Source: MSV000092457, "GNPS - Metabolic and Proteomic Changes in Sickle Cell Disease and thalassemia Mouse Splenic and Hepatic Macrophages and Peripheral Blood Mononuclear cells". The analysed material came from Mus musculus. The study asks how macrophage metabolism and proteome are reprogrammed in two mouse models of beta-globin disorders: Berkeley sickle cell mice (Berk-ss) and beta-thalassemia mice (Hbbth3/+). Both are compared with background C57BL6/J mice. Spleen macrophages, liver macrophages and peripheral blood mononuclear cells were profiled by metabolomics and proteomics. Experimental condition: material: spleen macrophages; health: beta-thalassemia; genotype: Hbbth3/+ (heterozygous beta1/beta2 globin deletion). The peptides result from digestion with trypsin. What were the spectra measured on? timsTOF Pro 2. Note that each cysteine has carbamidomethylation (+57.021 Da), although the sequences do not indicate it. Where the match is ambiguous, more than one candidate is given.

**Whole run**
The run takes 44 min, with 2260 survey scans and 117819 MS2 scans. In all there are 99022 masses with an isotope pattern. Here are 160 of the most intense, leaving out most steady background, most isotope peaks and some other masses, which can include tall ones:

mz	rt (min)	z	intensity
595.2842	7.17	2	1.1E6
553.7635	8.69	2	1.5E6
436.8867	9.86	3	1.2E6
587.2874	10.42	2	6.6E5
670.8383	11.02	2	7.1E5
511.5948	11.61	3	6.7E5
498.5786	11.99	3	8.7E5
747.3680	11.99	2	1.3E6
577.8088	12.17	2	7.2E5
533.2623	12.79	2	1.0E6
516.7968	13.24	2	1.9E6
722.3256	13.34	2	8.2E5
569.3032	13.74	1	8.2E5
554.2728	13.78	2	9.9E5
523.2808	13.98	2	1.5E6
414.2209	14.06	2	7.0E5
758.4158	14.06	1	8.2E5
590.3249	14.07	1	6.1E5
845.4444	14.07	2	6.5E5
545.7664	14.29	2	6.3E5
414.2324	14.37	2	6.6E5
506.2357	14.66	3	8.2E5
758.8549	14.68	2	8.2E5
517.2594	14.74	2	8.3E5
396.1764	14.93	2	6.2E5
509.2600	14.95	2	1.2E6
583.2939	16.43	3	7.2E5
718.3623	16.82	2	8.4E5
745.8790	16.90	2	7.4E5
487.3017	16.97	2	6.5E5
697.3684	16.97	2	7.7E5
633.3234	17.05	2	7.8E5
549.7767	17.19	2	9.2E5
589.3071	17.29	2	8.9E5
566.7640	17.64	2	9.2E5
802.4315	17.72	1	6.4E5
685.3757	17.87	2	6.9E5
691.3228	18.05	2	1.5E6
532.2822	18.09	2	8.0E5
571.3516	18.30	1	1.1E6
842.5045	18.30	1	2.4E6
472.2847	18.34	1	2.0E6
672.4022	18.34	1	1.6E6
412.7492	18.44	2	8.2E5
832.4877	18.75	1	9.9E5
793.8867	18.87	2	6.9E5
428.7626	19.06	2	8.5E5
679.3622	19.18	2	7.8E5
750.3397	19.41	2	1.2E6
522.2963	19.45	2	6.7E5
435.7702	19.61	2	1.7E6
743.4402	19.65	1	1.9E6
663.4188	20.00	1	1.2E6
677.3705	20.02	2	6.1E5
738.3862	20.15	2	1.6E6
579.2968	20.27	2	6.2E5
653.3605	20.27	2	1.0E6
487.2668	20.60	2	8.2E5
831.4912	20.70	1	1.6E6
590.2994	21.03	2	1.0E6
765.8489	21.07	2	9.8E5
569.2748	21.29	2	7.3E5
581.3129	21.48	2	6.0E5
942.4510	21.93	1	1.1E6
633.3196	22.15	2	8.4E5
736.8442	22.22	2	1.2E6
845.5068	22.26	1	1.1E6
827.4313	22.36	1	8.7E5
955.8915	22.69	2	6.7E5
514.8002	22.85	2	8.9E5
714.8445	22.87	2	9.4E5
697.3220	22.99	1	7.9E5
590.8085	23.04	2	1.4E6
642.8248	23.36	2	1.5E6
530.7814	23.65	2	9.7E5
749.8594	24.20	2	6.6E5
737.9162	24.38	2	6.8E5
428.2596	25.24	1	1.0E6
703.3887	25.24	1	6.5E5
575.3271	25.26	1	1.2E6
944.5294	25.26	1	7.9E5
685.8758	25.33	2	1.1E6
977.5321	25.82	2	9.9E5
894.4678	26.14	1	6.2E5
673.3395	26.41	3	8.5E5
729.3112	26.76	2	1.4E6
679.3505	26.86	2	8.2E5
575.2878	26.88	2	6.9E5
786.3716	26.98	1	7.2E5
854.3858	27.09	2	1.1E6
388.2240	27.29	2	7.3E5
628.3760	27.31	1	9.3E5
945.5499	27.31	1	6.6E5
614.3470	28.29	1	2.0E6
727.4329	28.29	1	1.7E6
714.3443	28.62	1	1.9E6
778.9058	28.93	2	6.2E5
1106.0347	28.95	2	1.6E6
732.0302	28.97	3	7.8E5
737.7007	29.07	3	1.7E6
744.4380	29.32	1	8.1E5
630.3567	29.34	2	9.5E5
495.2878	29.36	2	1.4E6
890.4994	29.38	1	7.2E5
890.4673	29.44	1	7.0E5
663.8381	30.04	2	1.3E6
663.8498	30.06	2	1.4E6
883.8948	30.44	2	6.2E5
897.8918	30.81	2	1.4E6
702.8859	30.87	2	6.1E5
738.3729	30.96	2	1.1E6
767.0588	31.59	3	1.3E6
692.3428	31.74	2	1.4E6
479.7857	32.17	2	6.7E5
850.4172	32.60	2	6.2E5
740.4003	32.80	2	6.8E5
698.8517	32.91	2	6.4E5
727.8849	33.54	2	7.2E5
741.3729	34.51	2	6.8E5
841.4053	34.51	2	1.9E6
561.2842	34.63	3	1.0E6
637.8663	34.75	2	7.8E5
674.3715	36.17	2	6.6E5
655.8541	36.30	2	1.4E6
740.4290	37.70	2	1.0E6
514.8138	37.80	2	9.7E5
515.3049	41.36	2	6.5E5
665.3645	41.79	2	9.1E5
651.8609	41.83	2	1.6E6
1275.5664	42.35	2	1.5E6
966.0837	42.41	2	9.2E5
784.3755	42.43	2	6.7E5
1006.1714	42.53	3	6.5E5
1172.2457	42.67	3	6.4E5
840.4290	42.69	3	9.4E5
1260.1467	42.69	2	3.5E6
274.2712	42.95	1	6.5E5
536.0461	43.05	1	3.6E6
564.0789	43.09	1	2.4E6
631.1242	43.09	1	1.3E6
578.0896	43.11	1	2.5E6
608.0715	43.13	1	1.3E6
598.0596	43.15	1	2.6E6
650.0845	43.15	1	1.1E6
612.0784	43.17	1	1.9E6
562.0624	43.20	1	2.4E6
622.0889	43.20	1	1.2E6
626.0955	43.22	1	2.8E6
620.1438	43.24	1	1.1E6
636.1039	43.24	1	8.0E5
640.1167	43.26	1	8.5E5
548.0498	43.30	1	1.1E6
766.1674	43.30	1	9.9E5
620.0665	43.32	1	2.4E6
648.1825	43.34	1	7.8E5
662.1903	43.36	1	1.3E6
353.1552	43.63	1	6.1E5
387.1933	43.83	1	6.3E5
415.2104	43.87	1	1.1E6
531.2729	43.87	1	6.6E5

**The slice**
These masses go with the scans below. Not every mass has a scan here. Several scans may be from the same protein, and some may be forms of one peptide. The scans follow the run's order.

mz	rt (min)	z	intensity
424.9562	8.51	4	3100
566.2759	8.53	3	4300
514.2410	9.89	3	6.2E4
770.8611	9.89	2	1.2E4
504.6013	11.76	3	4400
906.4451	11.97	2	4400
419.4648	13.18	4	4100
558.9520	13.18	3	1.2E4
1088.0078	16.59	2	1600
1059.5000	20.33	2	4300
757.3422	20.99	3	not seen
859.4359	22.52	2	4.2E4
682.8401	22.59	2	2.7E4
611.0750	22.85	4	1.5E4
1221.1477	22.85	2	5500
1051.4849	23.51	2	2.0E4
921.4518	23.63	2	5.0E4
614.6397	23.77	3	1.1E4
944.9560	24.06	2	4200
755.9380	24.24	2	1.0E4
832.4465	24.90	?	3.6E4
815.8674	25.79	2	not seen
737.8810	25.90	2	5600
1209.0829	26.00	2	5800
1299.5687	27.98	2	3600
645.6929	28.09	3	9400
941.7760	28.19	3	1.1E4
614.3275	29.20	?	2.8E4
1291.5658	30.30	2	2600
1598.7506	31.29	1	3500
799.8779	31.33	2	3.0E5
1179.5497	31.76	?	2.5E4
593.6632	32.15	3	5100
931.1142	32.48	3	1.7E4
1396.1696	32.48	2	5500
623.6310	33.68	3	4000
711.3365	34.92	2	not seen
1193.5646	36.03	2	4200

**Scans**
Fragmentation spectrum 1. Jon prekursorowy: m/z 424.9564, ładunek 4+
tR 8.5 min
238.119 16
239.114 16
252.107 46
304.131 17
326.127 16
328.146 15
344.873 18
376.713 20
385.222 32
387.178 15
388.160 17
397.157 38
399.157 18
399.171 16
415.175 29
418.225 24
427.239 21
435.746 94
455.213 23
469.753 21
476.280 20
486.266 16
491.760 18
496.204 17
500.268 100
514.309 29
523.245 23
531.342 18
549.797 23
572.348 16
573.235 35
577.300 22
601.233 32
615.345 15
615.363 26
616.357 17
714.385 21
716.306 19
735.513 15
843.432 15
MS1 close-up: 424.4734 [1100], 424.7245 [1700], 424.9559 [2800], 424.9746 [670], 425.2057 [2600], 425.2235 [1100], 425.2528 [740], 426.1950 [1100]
Candidate: HNYEGPETHTSLRR
Posterior probability: 99%
Lower-ranked matches: none close
Peak identities:
int TH	239.11
b2	252.11
int PET	328.15
y6-NH3++	376.71
y6++	385.22
a3	387.18
b3-H2O	397.16
b3	415.18
y7-NH3++	427.24
y7++	435.75
y8-NH3++	491.76
y8++	500.27
y4-NH3	514.31
a5	573.24
y10++	577.30
b5	601.23
y5-NH3	615.36

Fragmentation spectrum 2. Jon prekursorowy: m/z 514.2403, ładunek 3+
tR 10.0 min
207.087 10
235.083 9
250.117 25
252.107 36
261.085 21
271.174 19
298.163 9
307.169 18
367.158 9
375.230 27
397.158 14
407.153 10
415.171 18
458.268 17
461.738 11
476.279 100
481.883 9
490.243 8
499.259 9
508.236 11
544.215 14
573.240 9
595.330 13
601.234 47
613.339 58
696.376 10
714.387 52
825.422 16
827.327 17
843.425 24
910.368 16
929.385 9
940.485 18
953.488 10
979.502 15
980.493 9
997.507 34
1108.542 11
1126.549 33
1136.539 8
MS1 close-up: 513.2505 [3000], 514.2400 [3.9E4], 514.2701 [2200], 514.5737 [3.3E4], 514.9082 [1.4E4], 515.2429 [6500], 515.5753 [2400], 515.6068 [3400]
Compared with scan 1, this peptide measures about 156.10 Da lighter. The peaks in common include scan 1's b2, b3 and b5. Shifted by that mass, divided by the ion's charge: that scan's y6++ to 307.17 (y5++ here), y10++ to 499.26 (y9++ here).
Candidate: HNYEGPETHTSLR
Posterior probability: 99%
Lower-ranked matches: none close
Peak identities:
b2-NH3	235.08
b2	252.11
y2-NH3	271.17
y5++	307.17
y3	375.23
b3-H2O	397.16
int NYE	407.15
b3	415.17
y4-H2O	458.27
y8-H2O++	461.74
y4	476.28
y9-H2O++	490.24
y9++	499.26
prec-H2O+++	508.24
b4	544.22
a5	573.24
y5-H2O	595.33
b5	601.23
y5	613.34
y6-H2O	696.38
y6	714.39
y7-H2O	825.42
b7	827.33
y7	843.43
b8-H2O	910.37
y8	940.49
y9-H2O	979.50
y9-NH3	980.49
y9	997.51
y10-H2O	1108.54
y10	1126.55

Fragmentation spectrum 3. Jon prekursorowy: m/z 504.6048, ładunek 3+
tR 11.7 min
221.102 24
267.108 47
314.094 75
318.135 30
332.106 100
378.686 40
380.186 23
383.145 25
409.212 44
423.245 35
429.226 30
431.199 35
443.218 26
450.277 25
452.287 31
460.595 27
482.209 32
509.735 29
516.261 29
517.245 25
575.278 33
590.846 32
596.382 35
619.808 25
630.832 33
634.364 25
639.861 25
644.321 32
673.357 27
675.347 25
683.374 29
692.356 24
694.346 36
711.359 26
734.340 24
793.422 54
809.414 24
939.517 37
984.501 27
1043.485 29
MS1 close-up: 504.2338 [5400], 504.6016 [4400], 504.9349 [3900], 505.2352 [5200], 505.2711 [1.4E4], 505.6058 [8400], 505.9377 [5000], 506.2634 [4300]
Candidate: DESLKVDEHLAKK
Posterior probability: 90%
Lower-ranked matches: none close
Peak identities:
b3-H2O	314.09
b3	332.11
int EHL	380.19
y11+++	423.25
int HLAK	450.28
y10++	590.85
y5	596.38
y11++	634.36
y8	939.52

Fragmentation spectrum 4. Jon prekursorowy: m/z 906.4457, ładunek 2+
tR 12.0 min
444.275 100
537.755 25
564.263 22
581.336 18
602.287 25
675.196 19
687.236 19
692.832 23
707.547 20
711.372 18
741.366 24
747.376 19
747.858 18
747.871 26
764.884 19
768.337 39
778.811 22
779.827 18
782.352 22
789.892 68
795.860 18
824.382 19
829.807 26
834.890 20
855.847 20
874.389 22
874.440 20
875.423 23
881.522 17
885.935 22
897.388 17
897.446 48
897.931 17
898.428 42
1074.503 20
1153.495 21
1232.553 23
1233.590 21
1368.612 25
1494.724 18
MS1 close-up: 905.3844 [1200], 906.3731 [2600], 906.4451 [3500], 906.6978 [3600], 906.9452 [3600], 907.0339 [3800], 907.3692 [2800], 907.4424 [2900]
Candidate: RGEVYTCHVEHPSLK
Posterior probability: 60%
Lower-ranked matches: none close
Peak identities:
y4	444.28
y5	581.34
b13-NH3++	768.34
b14-H2O++	824.38
prec-H2O++	897.45
prec-NH3++	897.93
b11	1368.61

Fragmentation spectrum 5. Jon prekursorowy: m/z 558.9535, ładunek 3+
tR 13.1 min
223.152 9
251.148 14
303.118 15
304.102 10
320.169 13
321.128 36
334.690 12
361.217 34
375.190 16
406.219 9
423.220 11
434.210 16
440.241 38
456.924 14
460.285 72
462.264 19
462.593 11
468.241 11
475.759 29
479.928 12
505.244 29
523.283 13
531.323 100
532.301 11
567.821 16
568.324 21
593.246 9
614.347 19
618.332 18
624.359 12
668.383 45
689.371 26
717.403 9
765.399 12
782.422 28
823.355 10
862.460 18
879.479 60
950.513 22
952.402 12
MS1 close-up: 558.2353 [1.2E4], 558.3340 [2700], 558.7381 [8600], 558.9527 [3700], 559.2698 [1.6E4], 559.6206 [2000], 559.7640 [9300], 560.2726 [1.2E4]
Candidate: (pyro)-QPSSATGIAYDPLMLK
Posterior probability: 90%
Lower-ranked matches: none close
Peak identities:
y7++	440.24
y8++	475.76
y9++	532.30
y15++	782.42
y7-NH3	862.46
y7	879.48
y8	950.51

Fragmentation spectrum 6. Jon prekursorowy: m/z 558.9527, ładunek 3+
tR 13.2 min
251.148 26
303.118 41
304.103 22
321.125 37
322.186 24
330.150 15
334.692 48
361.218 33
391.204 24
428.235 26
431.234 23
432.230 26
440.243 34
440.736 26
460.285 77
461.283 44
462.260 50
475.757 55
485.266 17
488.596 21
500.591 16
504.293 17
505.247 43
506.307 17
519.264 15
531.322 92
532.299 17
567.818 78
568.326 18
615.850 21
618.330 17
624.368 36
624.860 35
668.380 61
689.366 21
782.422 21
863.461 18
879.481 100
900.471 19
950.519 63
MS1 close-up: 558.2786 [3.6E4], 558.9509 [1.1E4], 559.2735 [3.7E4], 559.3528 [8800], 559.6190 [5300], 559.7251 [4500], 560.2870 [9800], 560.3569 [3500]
Same precursor as scan 5 and at about the same time. Recurring here: that scan's y7, y7++, y8, y8++ and y15++.
Candidate: (pyro)-QPSSATGIAYDPLMLK
Posterior probability: 90%
Lower-ranked matches: none close
Peak identities:
y7-H2O++	431.23
y7++	440.24
y8++	475.76
y15++	782.42
y7	879.48
y8	950.52

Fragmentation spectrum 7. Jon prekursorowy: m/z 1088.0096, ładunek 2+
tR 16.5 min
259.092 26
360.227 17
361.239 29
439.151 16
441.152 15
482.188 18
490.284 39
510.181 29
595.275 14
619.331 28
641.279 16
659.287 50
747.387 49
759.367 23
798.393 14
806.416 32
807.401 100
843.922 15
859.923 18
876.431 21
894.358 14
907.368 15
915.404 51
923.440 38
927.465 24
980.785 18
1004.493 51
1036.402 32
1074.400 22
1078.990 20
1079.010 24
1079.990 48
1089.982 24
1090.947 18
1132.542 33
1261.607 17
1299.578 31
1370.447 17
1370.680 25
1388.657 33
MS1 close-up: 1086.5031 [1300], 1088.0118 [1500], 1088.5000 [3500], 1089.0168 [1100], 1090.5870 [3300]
Candidate: EAEESLQQQQQEQEETLK
Posterior probability: 99%
Lower-ranked matches: none close
Peak identities:
int EE	259.09
y3	361.24
y4	490.28
y5	619.33
b6-H2O	641.28
b6	659.29
y6	747.39
y7	876.43
b8	915.40
y15++	923.44
y8	1004.49
prec-H2O++	1079.01
y9	1132.54
b11	1299.58
y11	1388.66

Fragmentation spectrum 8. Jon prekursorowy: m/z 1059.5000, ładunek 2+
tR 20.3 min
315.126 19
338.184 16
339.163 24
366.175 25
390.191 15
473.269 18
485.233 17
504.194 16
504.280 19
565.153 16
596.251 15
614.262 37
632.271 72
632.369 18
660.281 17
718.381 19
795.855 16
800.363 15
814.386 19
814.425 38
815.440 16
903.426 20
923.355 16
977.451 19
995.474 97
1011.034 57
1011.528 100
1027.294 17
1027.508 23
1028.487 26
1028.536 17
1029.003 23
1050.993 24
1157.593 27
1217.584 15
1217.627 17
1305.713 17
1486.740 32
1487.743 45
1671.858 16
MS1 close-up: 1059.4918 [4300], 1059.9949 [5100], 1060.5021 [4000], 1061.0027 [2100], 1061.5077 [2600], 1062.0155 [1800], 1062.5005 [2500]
Candidate: GAPSATM(ox)PATAETQEVADQVK
Posterior probability: 80%
Lower-ranked matches: none close
Peak identities:
b5-H2O	366.18
b6	485.23
b7-H2O	614.26
b7	632.27
b9	800.36
y17++	903.43
y19++	995.47
prec-CH4SO++	1027.51
prec-NH3++	1050.99
y11	1217.58
y14	1486.74
y14 isotope	1487.74

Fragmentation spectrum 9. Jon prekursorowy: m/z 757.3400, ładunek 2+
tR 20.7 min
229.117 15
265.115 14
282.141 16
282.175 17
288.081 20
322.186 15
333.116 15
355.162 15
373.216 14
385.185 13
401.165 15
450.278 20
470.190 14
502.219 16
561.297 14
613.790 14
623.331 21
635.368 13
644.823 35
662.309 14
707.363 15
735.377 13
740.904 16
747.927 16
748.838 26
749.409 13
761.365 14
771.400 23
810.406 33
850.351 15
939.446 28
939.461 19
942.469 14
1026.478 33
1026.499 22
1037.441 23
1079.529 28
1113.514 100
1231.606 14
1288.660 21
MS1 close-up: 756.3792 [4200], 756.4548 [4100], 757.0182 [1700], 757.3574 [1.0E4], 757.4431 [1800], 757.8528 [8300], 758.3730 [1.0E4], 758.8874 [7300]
Candidate: GDDISSETSGDFRK
Posterior probability: 90%
Lower-ranked matches: none close
Peak identities:
b3	288.08
b4	401.17
y3	450.28
b5-H2O	470.19
y12-H2O++	662.31
y7	810.41
y8	939.45
y9	1026.48
y10	1113.51

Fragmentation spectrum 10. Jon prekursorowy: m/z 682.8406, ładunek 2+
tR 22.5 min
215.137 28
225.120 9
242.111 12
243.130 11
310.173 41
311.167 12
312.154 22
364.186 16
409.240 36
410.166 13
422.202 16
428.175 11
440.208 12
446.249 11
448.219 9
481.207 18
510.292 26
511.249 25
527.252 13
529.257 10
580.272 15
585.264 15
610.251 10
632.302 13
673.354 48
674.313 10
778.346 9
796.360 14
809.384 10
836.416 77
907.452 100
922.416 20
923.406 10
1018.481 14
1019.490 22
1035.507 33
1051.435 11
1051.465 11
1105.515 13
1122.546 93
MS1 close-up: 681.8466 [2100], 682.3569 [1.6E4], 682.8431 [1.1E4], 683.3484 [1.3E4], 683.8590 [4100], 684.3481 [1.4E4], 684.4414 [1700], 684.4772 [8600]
Candidate: EISQAYYTVYK
Posterior probability: 99%
Lower-ranked matches: none close
Peak identities:
a2	215.14
b2-H2O	225.12
b2	243.13
y2	310.17
b3-H2O	312.15
int YTV	364.19
y3	409.24
b4-H2O	440.21
y4	510.29
b5-H2O	511.25
b5	529.26
y5	673.35
b6-H2O	674.31
y6	836.42
y7	907.45
y8-NH3	1018.48
y8	1035.51
y9-NH3	1105.52
y9	1122.55

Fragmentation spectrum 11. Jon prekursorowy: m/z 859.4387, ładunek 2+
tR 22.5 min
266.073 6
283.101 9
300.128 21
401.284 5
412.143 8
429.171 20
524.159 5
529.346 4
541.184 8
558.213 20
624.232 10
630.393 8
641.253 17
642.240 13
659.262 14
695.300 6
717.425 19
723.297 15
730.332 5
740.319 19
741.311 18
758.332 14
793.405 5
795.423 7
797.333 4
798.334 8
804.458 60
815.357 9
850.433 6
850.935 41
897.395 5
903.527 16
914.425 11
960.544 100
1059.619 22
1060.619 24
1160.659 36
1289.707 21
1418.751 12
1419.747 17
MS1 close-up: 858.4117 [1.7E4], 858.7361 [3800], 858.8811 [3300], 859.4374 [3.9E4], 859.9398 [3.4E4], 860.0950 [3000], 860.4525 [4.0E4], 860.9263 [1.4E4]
Candidate: NGQEETVGVSSTQLIR
Posterior probability: 99%
Lower-ranked matches: none close
Peak identities:
b3-NH3	283.10
b3	300.13
y3	401.28
b4-NH3	412.14
b4	429.17
y4	529.35
b5-NH3	541.18
b5	558.21
y5	630.39
b6-H2O	641.25
b6-NH3	642.24
b6	659.26
y6	717.43
a7	730.33
b7-H2O	740.32
b7-NH3	741.31
b7	758.33
y15-H2O++	793.41
b8-H2O	797.33
b8-NH3	798.33
y7	804.46
b8	815.36
prec-H2O++	850.43
prec-NH3++	850.94
b9-NH3	897.40
y8	903.53
b9	914.43
y9	960.54
y10	1059.62
y10 isotope	1060.62
y11	1160.66
y12	1289.71
y13	1418.75
y13 isotope	1419.75

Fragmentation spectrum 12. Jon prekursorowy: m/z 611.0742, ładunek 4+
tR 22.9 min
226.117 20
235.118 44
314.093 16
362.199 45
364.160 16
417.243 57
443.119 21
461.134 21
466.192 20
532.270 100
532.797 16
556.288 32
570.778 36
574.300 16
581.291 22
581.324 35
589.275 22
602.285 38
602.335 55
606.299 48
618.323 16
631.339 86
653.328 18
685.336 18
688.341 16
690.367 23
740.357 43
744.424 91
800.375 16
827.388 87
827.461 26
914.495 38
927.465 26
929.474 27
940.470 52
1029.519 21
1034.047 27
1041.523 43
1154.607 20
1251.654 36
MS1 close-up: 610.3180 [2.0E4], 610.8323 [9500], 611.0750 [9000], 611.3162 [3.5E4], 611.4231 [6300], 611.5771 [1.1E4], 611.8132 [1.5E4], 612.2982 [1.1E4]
Candidate: VFQPLPHENKPLTLSSYQTNK
Posterior probability: 99%
Lower-ranked matches: none close
Peak identities:
y3	362.20
int PHE	364.16
int SSYQ	466.19
int PLPHE	574.30
int PHENK	606.30
y5	653.33
int PLPHEN	688.34
y6	740.36
y7	827.39
y8	940.47
y18++	1034.05
y9	1041.52
y10	1154.61
y11	1251.65
Likely interfering peptide: QDSM(ox)LVDELR, charge 2, m/z 611.29; its peaks: y3 417.24, y4 532.27, y5 631.34, y6 744.42

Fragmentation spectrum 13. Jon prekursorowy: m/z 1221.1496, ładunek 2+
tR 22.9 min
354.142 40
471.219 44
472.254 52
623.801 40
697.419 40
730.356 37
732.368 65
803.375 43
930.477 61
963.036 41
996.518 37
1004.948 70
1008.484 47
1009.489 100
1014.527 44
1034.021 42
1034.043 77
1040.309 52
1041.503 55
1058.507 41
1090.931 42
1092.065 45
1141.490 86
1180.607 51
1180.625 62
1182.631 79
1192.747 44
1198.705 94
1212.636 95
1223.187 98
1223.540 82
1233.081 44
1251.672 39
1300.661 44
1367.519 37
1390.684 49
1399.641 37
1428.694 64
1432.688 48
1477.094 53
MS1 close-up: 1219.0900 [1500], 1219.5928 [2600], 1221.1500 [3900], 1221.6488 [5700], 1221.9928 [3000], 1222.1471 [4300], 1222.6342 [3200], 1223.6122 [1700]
Same neutral mass as scan 12, at another charge and at about the same time. The peaks in common include that scan's y9, y11 and y18++.
Candidate: VFQPLPHENKPLTLSSYQTNK
Posterior probability: 60%
Lower-ranked matches: none close
Peak identities:
b4	472.25
b8-H2O	930.48
y18++	1034.04
y9	1041.50
prec-NH3++	1212.64
y11	1251.67

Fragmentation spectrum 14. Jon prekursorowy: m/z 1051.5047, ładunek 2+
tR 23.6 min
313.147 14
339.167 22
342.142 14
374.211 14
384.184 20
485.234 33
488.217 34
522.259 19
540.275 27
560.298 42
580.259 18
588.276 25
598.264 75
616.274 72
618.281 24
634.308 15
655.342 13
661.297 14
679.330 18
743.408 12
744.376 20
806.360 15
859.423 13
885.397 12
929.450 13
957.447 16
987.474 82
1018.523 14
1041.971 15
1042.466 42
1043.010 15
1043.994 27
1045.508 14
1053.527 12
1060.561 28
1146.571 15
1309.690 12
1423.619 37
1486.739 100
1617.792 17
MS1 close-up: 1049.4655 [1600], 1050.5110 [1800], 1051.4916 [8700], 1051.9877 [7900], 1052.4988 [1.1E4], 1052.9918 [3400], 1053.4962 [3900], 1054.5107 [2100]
Candidate: GAPSATMPATAETQEVADQVK
Posterior probability: 90%
Lower-ranked matches: none close
Peak identities:
b4	313.15
b5	384.18
b6	485.23
int PSATM	488.22
y5	560.30
a7	588.28
b7-H2O	598.26
b7	616.27
b10	885.40
y19++	987.47
prec-NH3++	1043.01
y10	1146.57
y14	1486.74
y15	1617.79

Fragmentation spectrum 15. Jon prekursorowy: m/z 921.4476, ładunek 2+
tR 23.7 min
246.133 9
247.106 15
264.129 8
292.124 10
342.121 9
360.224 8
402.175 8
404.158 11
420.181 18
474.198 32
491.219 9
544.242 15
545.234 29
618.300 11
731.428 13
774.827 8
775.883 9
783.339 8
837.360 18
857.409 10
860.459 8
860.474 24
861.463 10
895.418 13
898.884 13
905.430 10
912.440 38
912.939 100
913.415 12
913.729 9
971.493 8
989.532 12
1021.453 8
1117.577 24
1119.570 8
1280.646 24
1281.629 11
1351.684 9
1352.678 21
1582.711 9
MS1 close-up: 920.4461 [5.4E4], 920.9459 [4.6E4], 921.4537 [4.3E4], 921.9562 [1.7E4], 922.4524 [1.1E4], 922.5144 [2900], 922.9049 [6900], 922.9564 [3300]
Candidate: QYQAAYEQELKDDLK
Posterior probability: 99%
Lower-ranked matches: none close
Peak identities:
b2	292.12
b3-H2O	402.18
b3	420.18
b4-NH3	474.20
b4	491.22
b5-H2O	544.24
b5-NH3	545.23
y6	731.43
y13++	775.88
b13-NH3++	783.34
y14++	857.41
y7	860.47
prec-H2O++	912.44
prec-NH3++	912.94
y8-NH3	971.49
y9	1117.58
y10	1280.65
y11	1351.68
b13	1582.71

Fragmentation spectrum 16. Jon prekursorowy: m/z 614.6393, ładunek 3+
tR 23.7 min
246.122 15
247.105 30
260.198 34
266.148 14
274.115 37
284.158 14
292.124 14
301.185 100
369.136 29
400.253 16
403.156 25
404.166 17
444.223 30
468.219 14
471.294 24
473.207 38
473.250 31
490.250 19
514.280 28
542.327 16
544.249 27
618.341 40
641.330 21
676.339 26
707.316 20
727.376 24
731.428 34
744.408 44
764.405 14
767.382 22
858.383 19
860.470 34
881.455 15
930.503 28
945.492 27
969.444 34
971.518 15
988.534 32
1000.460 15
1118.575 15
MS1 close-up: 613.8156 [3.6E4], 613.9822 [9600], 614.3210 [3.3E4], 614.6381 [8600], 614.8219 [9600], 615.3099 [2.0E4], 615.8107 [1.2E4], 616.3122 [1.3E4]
Same neutral mass as scan 15, in a different charge state and at about the same time. Shared peaks include scan 15's b2, y6 and y7.
Candidate: QYQAAYEQELKDDLK
Posterior probability: 99%
Lower-ranked matches: none close
Peak identities:
y2	260.20
b2-H2O	274.12
b2	292.12
b3-NH3	403.16
b4-H2O	473.21
y4	490.25
b5-H2O	544.25
y5	618.34
y11++	676.34
b6-H2O	707.32
y6	731.43
y13-NH3++	767.38
y7	860.47
y8-NH3	971.52
y8	988.53

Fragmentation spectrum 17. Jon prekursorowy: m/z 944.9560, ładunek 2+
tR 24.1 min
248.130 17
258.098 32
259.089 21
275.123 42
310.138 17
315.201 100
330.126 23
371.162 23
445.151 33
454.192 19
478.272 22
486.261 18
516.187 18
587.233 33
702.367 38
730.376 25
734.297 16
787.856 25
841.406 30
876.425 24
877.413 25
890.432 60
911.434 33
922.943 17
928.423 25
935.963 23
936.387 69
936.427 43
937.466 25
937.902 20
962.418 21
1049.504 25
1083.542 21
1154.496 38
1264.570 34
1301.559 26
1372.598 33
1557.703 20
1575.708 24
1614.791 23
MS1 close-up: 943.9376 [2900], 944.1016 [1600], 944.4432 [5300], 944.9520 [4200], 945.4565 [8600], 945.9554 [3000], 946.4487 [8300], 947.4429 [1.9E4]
Candidate: HHNTLVCSVTDFYPAK
Posterior probability: 90%
Lower-ranked matches: none close
Peak identities:
b2	275.12
y3	315.20
b3-H2O	371.16
y4	478.27
b6	702.37
b13++	787.86
y7	841.41
y15++	876.43
prec-H2O++	935.96
prec-NH3++	936.43
b11	1264.57
y14	1614.79

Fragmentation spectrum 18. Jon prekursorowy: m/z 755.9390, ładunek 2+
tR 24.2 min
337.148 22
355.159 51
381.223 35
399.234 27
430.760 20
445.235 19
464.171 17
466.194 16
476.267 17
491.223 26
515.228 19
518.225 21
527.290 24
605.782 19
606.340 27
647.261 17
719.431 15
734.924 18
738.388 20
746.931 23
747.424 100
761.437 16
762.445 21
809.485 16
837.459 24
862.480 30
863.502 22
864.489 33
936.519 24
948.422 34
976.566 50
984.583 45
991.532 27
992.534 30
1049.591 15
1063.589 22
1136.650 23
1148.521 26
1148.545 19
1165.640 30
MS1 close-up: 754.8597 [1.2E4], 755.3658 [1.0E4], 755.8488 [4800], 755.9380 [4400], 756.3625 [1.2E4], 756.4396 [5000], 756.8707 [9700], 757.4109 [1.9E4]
Candidate: RLEQPNVVISLSR
Posterior probability: 99%
Lower-ranked matches: none close
Peak identities:
int EQP-H2O	337.15
int EQP	355.16
b3-H2O	381.22
b3	399.23
y4-NH3	445.24
b4	527.29
b5-H2O	606.34
b6	738.39
prec-H2O++	746.93
prec-NH3++	747.42
b7	837.46
b8	936.52
y9	984.58
b9	1049.59
b10	1136.65

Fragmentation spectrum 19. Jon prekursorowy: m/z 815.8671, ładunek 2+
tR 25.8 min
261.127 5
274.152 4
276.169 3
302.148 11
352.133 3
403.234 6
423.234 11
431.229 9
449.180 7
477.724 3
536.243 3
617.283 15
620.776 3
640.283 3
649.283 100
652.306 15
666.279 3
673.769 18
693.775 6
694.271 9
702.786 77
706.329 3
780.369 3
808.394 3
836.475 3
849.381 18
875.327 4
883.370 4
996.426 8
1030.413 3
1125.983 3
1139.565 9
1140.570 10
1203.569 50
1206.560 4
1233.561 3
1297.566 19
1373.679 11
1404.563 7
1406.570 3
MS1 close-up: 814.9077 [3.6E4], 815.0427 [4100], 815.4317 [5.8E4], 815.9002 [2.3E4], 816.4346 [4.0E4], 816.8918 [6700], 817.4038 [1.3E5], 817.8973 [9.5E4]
Candidate: IIPGFM(diox)CQGGDFTR
Posterior probability: 40%
Lower-ranked matches: none close
Peak identities:
y2	276.17
int PGF	302.15
y3	423.23
y6	652.31
y12-H2O++	693.78
y12-NH3++	694.27
y12++	702.79
y7	780.37
y12	1404.56

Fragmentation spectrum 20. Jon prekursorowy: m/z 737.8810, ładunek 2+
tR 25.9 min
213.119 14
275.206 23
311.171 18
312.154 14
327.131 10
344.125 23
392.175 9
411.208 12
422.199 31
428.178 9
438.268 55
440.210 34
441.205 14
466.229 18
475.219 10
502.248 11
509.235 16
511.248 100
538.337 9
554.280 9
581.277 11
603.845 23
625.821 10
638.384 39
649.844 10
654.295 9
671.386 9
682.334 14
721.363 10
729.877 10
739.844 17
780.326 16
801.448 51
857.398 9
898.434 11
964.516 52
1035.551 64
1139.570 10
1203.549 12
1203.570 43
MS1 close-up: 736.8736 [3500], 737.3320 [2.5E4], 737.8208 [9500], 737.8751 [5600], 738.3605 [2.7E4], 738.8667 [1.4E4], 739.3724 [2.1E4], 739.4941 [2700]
Candidate: (pyro)-EISQAYYTVYKK
Posterior probability: 75%
Lower-ranked matches: none close
Peak identities:
y2	275.21
b3	312.15
int YY	327.13
b4-H2O	422.20
int YYT	428.18
y3	438.27
b4	440.21
b5	511.25
y10++	625.82
y5	638.38
y6	801.45
y7	964.52
y8	1035.55

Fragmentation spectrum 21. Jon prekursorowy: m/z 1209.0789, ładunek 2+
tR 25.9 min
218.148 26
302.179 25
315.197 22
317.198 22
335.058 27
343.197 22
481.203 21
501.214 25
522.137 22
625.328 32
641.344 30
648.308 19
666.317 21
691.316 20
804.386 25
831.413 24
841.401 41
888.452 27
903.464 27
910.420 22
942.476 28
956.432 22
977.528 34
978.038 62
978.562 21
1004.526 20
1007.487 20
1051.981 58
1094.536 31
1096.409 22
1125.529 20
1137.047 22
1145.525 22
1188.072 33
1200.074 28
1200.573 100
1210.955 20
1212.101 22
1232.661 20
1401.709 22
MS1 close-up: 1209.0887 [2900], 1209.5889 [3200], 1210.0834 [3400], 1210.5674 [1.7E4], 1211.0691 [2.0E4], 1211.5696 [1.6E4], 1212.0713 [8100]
Compared with scan 17, the neutral mass is about 528.25 Da heavier. Shared peaks include that scan's y3 and y7. Shifted by that mass, divided by the ion's charge: that scan's b13++ to 1051.98 (b18++ here).
Candidate: TEALNHHNTLVCSVTDFYPAK
Posterior probability: 90%
Lower-ranked matches: none close
Peak identities:
y2	218.15
y3	315.20
y5	625.33
b6-H2O	648.31
b6	666.32
y7	841.40
b18++	1051.98
prec-H2O++	1200.07
prec-NH3++	1200.57

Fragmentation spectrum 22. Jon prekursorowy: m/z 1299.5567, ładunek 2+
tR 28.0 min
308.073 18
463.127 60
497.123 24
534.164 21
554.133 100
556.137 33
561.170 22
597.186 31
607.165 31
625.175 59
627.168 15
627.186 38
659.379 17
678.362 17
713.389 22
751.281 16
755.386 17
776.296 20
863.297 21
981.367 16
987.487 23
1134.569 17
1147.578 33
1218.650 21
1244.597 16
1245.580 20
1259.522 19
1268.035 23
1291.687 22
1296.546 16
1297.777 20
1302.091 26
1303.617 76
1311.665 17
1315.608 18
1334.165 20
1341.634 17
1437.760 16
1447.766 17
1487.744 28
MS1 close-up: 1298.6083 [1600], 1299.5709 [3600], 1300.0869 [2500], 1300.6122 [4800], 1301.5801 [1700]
Candidate: (ac)-M(ox)M(ox)CGAPSATMPATAETQEVADQVK
Posterior probability: 60%
Lower-ranked matches: none close
Peak identities:
b3	497.12
b4	554.13
a5	597.19
b5-H2O	607.17
b5	625.18
y6	659.38
b9	981.37
y19++	987.49

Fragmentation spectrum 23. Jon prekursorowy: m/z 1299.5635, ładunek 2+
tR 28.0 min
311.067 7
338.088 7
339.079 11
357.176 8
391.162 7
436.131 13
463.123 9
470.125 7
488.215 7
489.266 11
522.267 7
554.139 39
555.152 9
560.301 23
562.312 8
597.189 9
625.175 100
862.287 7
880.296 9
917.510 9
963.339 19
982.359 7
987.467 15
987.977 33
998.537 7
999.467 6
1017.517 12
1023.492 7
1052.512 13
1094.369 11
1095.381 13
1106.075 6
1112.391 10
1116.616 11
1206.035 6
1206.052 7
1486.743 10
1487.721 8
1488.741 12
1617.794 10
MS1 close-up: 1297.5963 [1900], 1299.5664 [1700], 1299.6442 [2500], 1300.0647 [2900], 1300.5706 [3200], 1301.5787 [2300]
Relative to scan 14, the neutral mass is about 496.12 Da heavier. Shared peaks include scan 14's y5, y14, y15 and y19++. Shifted by that mass: that scan's b5 to 880.30 (b8 here), b7 to 1112.39 (b10 here).
Candidate: (ac)-M(ox)M(ox)CGAPSATMPATAETQEVADQVK
Posterior probability: 90%
Lower-ranked matches: none close
Peak identities:
int QEV	357.18
int SATM	391.16
int M(ox)CGA	436.13
int PSATM	488.22
y4	489.27
b4	554.14
y5	560.30
b5	625.18
b8-H2O	862.29
b8	880.30
b9-H2O	963.34
y19++	987.47
y19++ isotope	987.98
y9	1017.52
b10-H2O	1094.37
b10-H2O isotope	1095.38
b10	1112.39
y14	1486.74
y15	1617.79

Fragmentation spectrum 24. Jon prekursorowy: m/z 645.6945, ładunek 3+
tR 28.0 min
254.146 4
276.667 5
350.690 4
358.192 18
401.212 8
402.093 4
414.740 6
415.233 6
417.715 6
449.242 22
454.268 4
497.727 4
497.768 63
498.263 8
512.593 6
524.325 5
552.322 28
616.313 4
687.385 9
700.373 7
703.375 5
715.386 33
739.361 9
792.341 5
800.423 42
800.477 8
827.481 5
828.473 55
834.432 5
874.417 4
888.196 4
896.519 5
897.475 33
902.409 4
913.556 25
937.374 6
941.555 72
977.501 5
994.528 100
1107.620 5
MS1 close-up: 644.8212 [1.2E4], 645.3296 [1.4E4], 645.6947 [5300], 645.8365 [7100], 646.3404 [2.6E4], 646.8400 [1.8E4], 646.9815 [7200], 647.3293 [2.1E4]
Candidate: RAPQVYILPPPAEQLSR
Posterior probability: 90%
Lower-ranked matches: none close
Peak identities:
b5++	276.67
b6++	358.19
b7++	414.74
y8++	449.24
y9++	497.77
a5	524.33
b5	552.32
y6	703.38
b6	715.39
y7	800.42
a7	800.48
b7	828.47
y8	897.48
a8	913.56
b8	941.56
y9-NH3	977.50
y9	994.53
y10	1107.62

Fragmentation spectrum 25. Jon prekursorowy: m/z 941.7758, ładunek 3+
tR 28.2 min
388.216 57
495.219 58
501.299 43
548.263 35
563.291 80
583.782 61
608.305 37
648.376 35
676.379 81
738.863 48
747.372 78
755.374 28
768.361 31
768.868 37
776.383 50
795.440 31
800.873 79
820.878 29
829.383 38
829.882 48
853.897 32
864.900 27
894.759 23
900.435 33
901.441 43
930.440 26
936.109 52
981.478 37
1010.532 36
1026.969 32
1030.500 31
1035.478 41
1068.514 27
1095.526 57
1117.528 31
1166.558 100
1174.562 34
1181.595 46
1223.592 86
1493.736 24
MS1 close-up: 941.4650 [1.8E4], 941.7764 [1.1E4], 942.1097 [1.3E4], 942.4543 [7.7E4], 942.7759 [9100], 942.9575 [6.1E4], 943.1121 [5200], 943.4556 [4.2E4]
Candidate: unknown

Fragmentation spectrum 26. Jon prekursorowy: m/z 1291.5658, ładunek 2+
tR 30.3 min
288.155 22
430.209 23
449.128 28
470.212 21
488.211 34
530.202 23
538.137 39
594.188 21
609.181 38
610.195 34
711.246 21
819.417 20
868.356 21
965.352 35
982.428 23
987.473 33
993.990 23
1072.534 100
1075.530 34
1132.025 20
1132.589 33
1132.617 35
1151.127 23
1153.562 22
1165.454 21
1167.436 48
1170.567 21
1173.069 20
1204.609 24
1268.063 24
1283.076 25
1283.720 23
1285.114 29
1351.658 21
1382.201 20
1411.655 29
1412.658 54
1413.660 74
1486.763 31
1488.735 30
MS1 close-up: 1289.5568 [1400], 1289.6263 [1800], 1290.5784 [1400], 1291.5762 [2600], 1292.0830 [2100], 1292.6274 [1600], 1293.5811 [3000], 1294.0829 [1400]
Candidate: (ac)-M(ox)MCGAPSATMPATAETQEVADQVK
Posterior probability: 35%
Lower-ranked matches: (ac)-MM(ox)CGAPSATMPATAETQEVADQVK [20%]
The site of the modification is ambiguous.
Peak identities, taking the likeliest candidate:
b4	538.14
b5	609.18
b9	965.35
y19++	987.47

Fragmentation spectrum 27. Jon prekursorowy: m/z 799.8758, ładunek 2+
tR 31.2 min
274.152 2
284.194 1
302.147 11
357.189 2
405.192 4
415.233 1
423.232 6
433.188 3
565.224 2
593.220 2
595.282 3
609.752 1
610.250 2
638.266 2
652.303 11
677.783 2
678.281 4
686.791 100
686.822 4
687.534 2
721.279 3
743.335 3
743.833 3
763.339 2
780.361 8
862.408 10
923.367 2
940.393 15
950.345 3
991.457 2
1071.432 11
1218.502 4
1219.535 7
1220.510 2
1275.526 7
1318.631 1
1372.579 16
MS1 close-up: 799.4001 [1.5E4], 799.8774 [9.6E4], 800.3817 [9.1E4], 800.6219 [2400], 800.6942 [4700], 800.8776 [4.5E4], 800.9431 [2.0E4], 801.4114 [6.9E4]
Candidate: IIPGFMCQGGDFTR
Posterior probability: 99%
Lower-ranked matches: none close
Peak identities:
int PGF	302.15
int IPGF	415.23
y3	423.23
int PGFM	433.19
int PGFMC	593.22
y5	595.28
y10++	609.75
y11++	638.27
y6	652.30
y12-H2O++	677.78
y12-NH3++	678.28
y12++	686.79
int PGFMCQ	721.28
y13++	743.34
y13++ isotope	743.83
y7-NH3	763.34
y7	780.36
y8-NH3	923.37
y8	940.39
y9	1071.43
y10	1218.50
y11	1275.53
y12	1372.58

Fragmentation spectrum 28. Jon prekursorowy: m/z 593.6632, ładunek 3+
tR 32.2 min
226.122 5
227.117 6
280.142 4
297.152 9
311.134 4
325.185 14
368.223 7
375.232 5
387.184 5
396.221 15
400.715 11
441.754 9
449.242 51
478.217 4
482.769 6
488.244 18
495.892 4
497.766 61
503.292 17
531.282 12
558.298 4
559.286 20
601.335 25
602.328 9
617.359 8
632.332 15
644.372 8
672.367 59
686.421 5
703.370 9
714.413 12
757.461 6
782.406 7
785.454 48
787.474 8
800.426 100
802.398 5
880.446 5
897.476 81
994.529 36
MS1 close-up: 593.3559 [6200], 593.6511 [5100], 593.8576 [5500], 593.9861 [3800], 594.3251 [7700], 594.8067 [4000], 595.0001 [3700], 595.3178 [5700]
Relative to scan 24, the neutral mass is about 156.09 Da lighter. Recurring here: that scan's y6, y7, y8, y8++, y9 and y9++. Shifted by that mass: scan 24's b5 to 396.22 (b4 here), b6 to 559.29 (b5 here), b7 to 672.37 (b6 here), b8 to 785.45 (b7 here).
Candidate: APQVYILPPPAEQLSR
Posterior probability: 99%
Lower-ranked matches: none close
Peak identities:
b3	297.15
int PQV	325.19
y3	375.23
b4	396.22
y7++	400.72
y8++	449.24
y9++	497.77
y4	503.29
b5	559.29
int PQVYI	601.34
y5	632.33
a6	644.37
b6	672.37
y6	703.37
int PQVYIL	714.41
a7	757.46
y7-H2O	782.41
b7	785.45
y7	800.43
y8-NH3	880.45
y8	897.48
y9	994.53

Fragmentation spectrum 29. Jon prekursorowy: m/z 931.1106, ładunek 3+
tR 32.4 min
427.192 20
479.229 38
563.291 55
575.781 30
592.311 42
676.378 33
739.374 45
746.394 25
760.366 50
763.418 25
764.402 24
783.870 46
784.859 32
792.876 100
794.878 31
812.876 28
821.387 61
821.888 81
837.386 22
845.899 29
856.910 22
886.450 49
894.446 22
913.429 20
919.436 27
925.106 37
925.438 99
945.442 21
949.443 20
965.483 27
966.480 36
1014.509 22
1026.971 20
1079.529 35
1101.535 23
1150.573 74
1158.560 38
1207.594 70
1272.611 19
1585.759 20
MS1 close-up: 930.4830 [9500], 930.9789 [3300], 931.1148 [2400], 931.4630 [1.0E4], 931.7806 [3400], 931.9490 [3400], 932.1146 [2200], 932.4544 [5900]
Candidate: HTGPGILSMANAGPNTNGSQFFICTAK
Posterior probability: 99%
Lower-ranked matches: none close
Peak identities:
int PNTN	427.19
y4	479.23
b6	563.29
b12++	575.78
y5	592.31
b7	676.38
y6	739.37
b16++	760.37
b8	763.42
y14-H2O++	783.87
y14++	792.88
y15-NH3++	812.88
y15++	821.39
y15++ isotope	821.89
b18-NH3++	837.39
b18++	845.90
y16++	856.91
y7	886.45
b9	894.45
prec-H2O+++	925.11
prec-NH3+++	925.44
y18++	949.44
b10	965.48
y8	1014.51
b21++	1026.97
b11	1079.53
y9	1101.54
b12	1150.57
y10	1158.56
b13	1207.59
y11	1272.61

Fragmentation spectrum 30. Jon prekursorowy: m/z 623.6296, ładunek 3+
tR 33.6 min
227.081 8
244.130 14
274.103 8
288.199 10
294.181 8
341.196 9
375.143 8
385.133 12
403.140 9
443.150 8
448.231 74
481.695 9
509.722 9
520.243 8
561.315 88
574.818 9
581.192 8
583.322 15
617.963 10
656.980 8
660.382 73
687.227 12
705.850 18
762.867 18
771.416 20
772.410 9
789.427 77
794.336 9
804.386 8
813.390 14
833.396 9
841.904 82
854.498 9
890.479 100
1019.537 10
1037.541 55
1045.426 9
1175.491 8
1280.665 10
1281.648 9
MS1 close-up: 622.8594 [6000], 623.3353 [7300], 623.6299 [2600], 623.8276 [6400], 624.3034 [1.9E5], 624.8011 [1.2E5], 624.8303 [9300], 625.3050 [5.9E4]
Candidate: WGTDEDKFTEVLCLR
Posterior probability: 99%
Lower-ranked matches: none close
Peak identities:
int DK	244.13
int GTD	274.10
y2	288.20
y3	448.23
b8-NH3++	481.70
y4	561.32
y9++	583.32
prec-NH3+++	617.96
y5	660.38
y12++	762.87
y6-H2O	771.42
y6-NH3	772.41
y6	789.43
y13-H2O++	804.39
y13++	813.39
y14-NH3++	833.40
y14++	841.90
y7	890.48
y8-H2O	1019.54
y8	1037.54
y10	1280.67

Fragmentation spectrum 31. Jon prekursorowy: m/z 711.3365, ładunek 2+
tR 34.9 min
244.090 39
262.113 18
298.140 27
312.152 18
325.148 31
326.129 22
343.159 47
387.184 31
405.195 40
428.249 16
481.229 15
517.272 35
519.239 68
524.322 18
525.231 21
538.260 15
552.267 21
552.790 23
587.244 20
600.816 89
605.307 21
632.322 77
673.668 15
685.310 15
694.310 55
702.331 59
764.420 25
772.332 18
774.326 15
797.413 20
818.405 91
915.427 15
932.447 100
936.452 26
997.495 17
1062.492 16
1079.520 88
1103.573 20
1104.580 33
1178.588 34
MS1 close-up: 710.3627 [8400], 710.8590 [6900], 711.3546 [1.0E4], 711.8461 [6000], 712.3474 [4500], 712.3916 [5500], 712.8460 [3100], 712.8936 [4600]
Candidate: QDVFNWLNEEK
Posterior probability: 99%
Lower-ranked matches: none close
Peak identities:
b2	244.09
b3-H2O	325.15
b3-NH3	326.13
b3	343.16
y3-H2O	387.18
y3	405.20
y4	519.24
b5-NH3	587.24
y5	632.32
prec-H2O++	702.33
b6-H2O	772.33
y6	818.41
y7-NH3	915.43
y7	932.45
y8-NH3	1062.49
y8	1079.52
y9	1178.59

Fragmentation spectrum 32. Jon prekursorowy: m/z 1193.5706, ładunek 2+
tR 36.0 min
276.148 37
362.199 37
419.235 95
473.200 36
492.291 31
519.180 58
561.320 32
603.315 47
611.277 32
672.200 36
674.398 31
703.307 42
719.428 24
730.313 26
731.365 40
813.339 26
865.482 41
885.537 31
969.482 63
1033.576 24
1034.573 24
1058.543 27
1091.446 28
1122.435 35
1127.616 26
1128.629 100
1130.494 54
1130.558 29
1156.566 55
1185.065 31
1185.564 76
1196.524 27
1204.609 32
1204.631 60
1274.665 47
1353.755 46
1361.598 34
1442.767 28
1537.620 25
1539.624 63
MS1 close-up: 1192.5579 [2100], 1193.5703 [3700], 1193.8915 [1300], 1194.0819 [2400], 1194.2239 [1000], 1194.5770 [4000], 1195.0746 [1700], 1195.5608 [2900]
Candidate: EQM(ox)IQGQDSPEPDQLLATLEK
Posterior probability: 90%
Lower-ranked matches: none close
Peak identities:
y2	276.15
y5	561.32
y6	674.40
b6	703.31
b7-H2O	813.34
y10	1127.62
b10	1130.49
prec-NH3++	1185.07
prec-NH3++ isotope	1185.56

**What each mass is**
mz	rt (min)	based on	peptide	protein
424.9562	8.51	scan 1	HNYEGPETHTSLRR	H2-Ab1
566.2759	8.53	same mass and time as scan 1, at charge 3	HNYEGPETHTSLRR	H2-Ab1
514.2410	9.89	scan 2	HNYEGPETHTSLR	H2-Ab1
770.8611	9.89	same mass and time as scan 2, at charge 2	HNYEGPETHTSLR	H2-Ab1
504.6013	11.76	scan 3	DESLKVDEHLAKK	Anxa3
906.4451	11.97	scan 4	RGEVYTCHVEHPSLK (uncertain)	H2-Ab1 (or a close relative), if the peptide is right
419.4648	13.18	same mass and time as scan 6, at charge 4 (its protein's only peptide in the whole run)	(pyro)-QPSSATGIAYDPLMLK	Hdac9 (rests on one peptide)
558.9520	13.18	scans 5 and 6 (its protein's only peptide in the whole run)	(pyro)-QPSSATGIAYDPLMLK	Hdac9 (rests on one peptide)
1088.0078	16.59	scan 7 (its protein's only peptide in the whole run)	EAEESLQQQQQEQEETLK	Gripap1 (rests on one peptide)
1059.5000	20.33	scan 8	GAPSATM(ox)PATAETQEVADQVK (uncertain)	Cstb, if the peptide is right
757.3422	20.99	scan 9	GDDISSETSGDFRK	Anxa3
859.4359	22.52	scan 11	NGQEETVGVSSTQLIR	H2-Ab1 (or a close relative)
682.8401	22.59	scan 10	EISQAYYTVYK	Anxa3
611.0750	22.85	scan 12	VFQPLPHENKPLTLSSYQTNK	Cstb
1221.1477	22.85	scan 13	VFQPLPHENKPLTLSSYQTNK (uncertain)	Cstb, if the peptide is right
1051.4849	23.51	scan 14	GAPSATMPATAETQEVADQVK	Cstb
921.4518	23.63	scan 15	QYQAAYEQELKDDLK	Anxa3
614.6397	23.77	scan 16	QYQAAYEQELKDDLK	Anxa3
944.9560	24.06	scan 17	HHNTLVCSVTDFYPAK	H2-Ab1 (or a close relative)
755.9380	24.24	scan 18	RLEQPNVVISLSR	H2-Ab1 (or a close relative)
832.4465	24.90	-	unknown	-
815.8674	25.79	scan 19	IIPGFM(diox)CQGGDFTR (only a guess)	Ppia, if the peptide is right
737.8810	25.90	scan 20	(pyro)-EISQAYYTVYKK (uncertain)	Anxa3, if the peptide is right
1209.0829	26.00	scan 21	TEALNHHNTLVCSVTDFYPAK	H2-Ab1 (or a close relative)
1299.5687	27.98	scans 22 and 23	(ac)-M(ox)M(ox)CGAPSATMPATAETQEVADQVK	Cstb
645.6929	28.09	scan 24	RAPQVYILPPPAEQLSR	Ighg
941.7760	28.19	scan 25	unknown	-
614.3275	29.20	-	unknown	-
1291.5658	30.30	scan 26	(ac)-M(ox)MCGAPSATMPATAETQEVADQVK (only a guess)	Cstb, if the peptide is right
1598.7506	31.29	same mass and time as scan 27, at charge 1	IIPGFMCQGGDFTR	Ppia
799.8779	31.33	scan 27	IIPGFMCQGGDFTR	Ppia
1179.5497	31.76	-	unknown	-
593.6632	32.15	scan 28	APQVYILPPPAEQLSR	Ighg
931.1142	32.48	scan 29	HTGPGILSMANAGPNTNGSQFFICTAK	Ppia
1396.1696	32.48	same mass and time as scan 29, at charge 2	HTGPGILSMANAGPNTNGSQFFICTAK	Ppia
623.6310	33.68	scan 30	WGTDEDKFTEVLCLR	Anxa3
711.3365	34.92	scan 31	QDVFNWLNEEK	Ppp6r1
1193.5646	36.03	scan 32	EQM(ox)IQGQDSPEPDQLLATLEK	Ppp6r1

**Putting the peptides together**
- Scans 1, 2, 11, 17, 18 and 21: 6 peptides of H-2 class II histocompatibility antigen, A beta chain (H2-Ab1, P14483). These scans cover residues 108-154 and 162-177 of its 265 residues. 4 of the peptides could also come from a close relative. Scan 4 may belong here too.
- Scans 3, 9, 10, 15, 16 and 30: 5 peptides of Annexin A3 (Anxa3, O35639). These scans cover residues 59-73, 127-137, 141-154, 165-177 and 190-204 of its 323 residues. Scan 20 may belong here too.
- Scans 12, 14 and 23: 3 peptides of Cystatin-B (Cstb, Q62426). These scans cover residues 1-24 and 69-89 of its 98 residues. Scans 8, 13, 22 and 26 may belong here too.
- Scans 24 and 28: 2 peptides of Ighg protein (Ighg, Q8R3H6). These scans cover residues 371-387 of its 474 residues.
- Scans 27 and 29: 2 peptides of Peptidyl-prolyl cis-trans isomerase A (Ppia, P17742). These scans cover residues 56-69 and 92-118 of its 164 residues. Scan 19 may belong here too.
- Scans 31 and 32: 2 peptides of Serine/threonine-protein phosphatase 6 regulatory subunit 1 (Ppp6r1, Q7TSI3). These scans cover residues 180-190 and 224-244 of its 856 residues.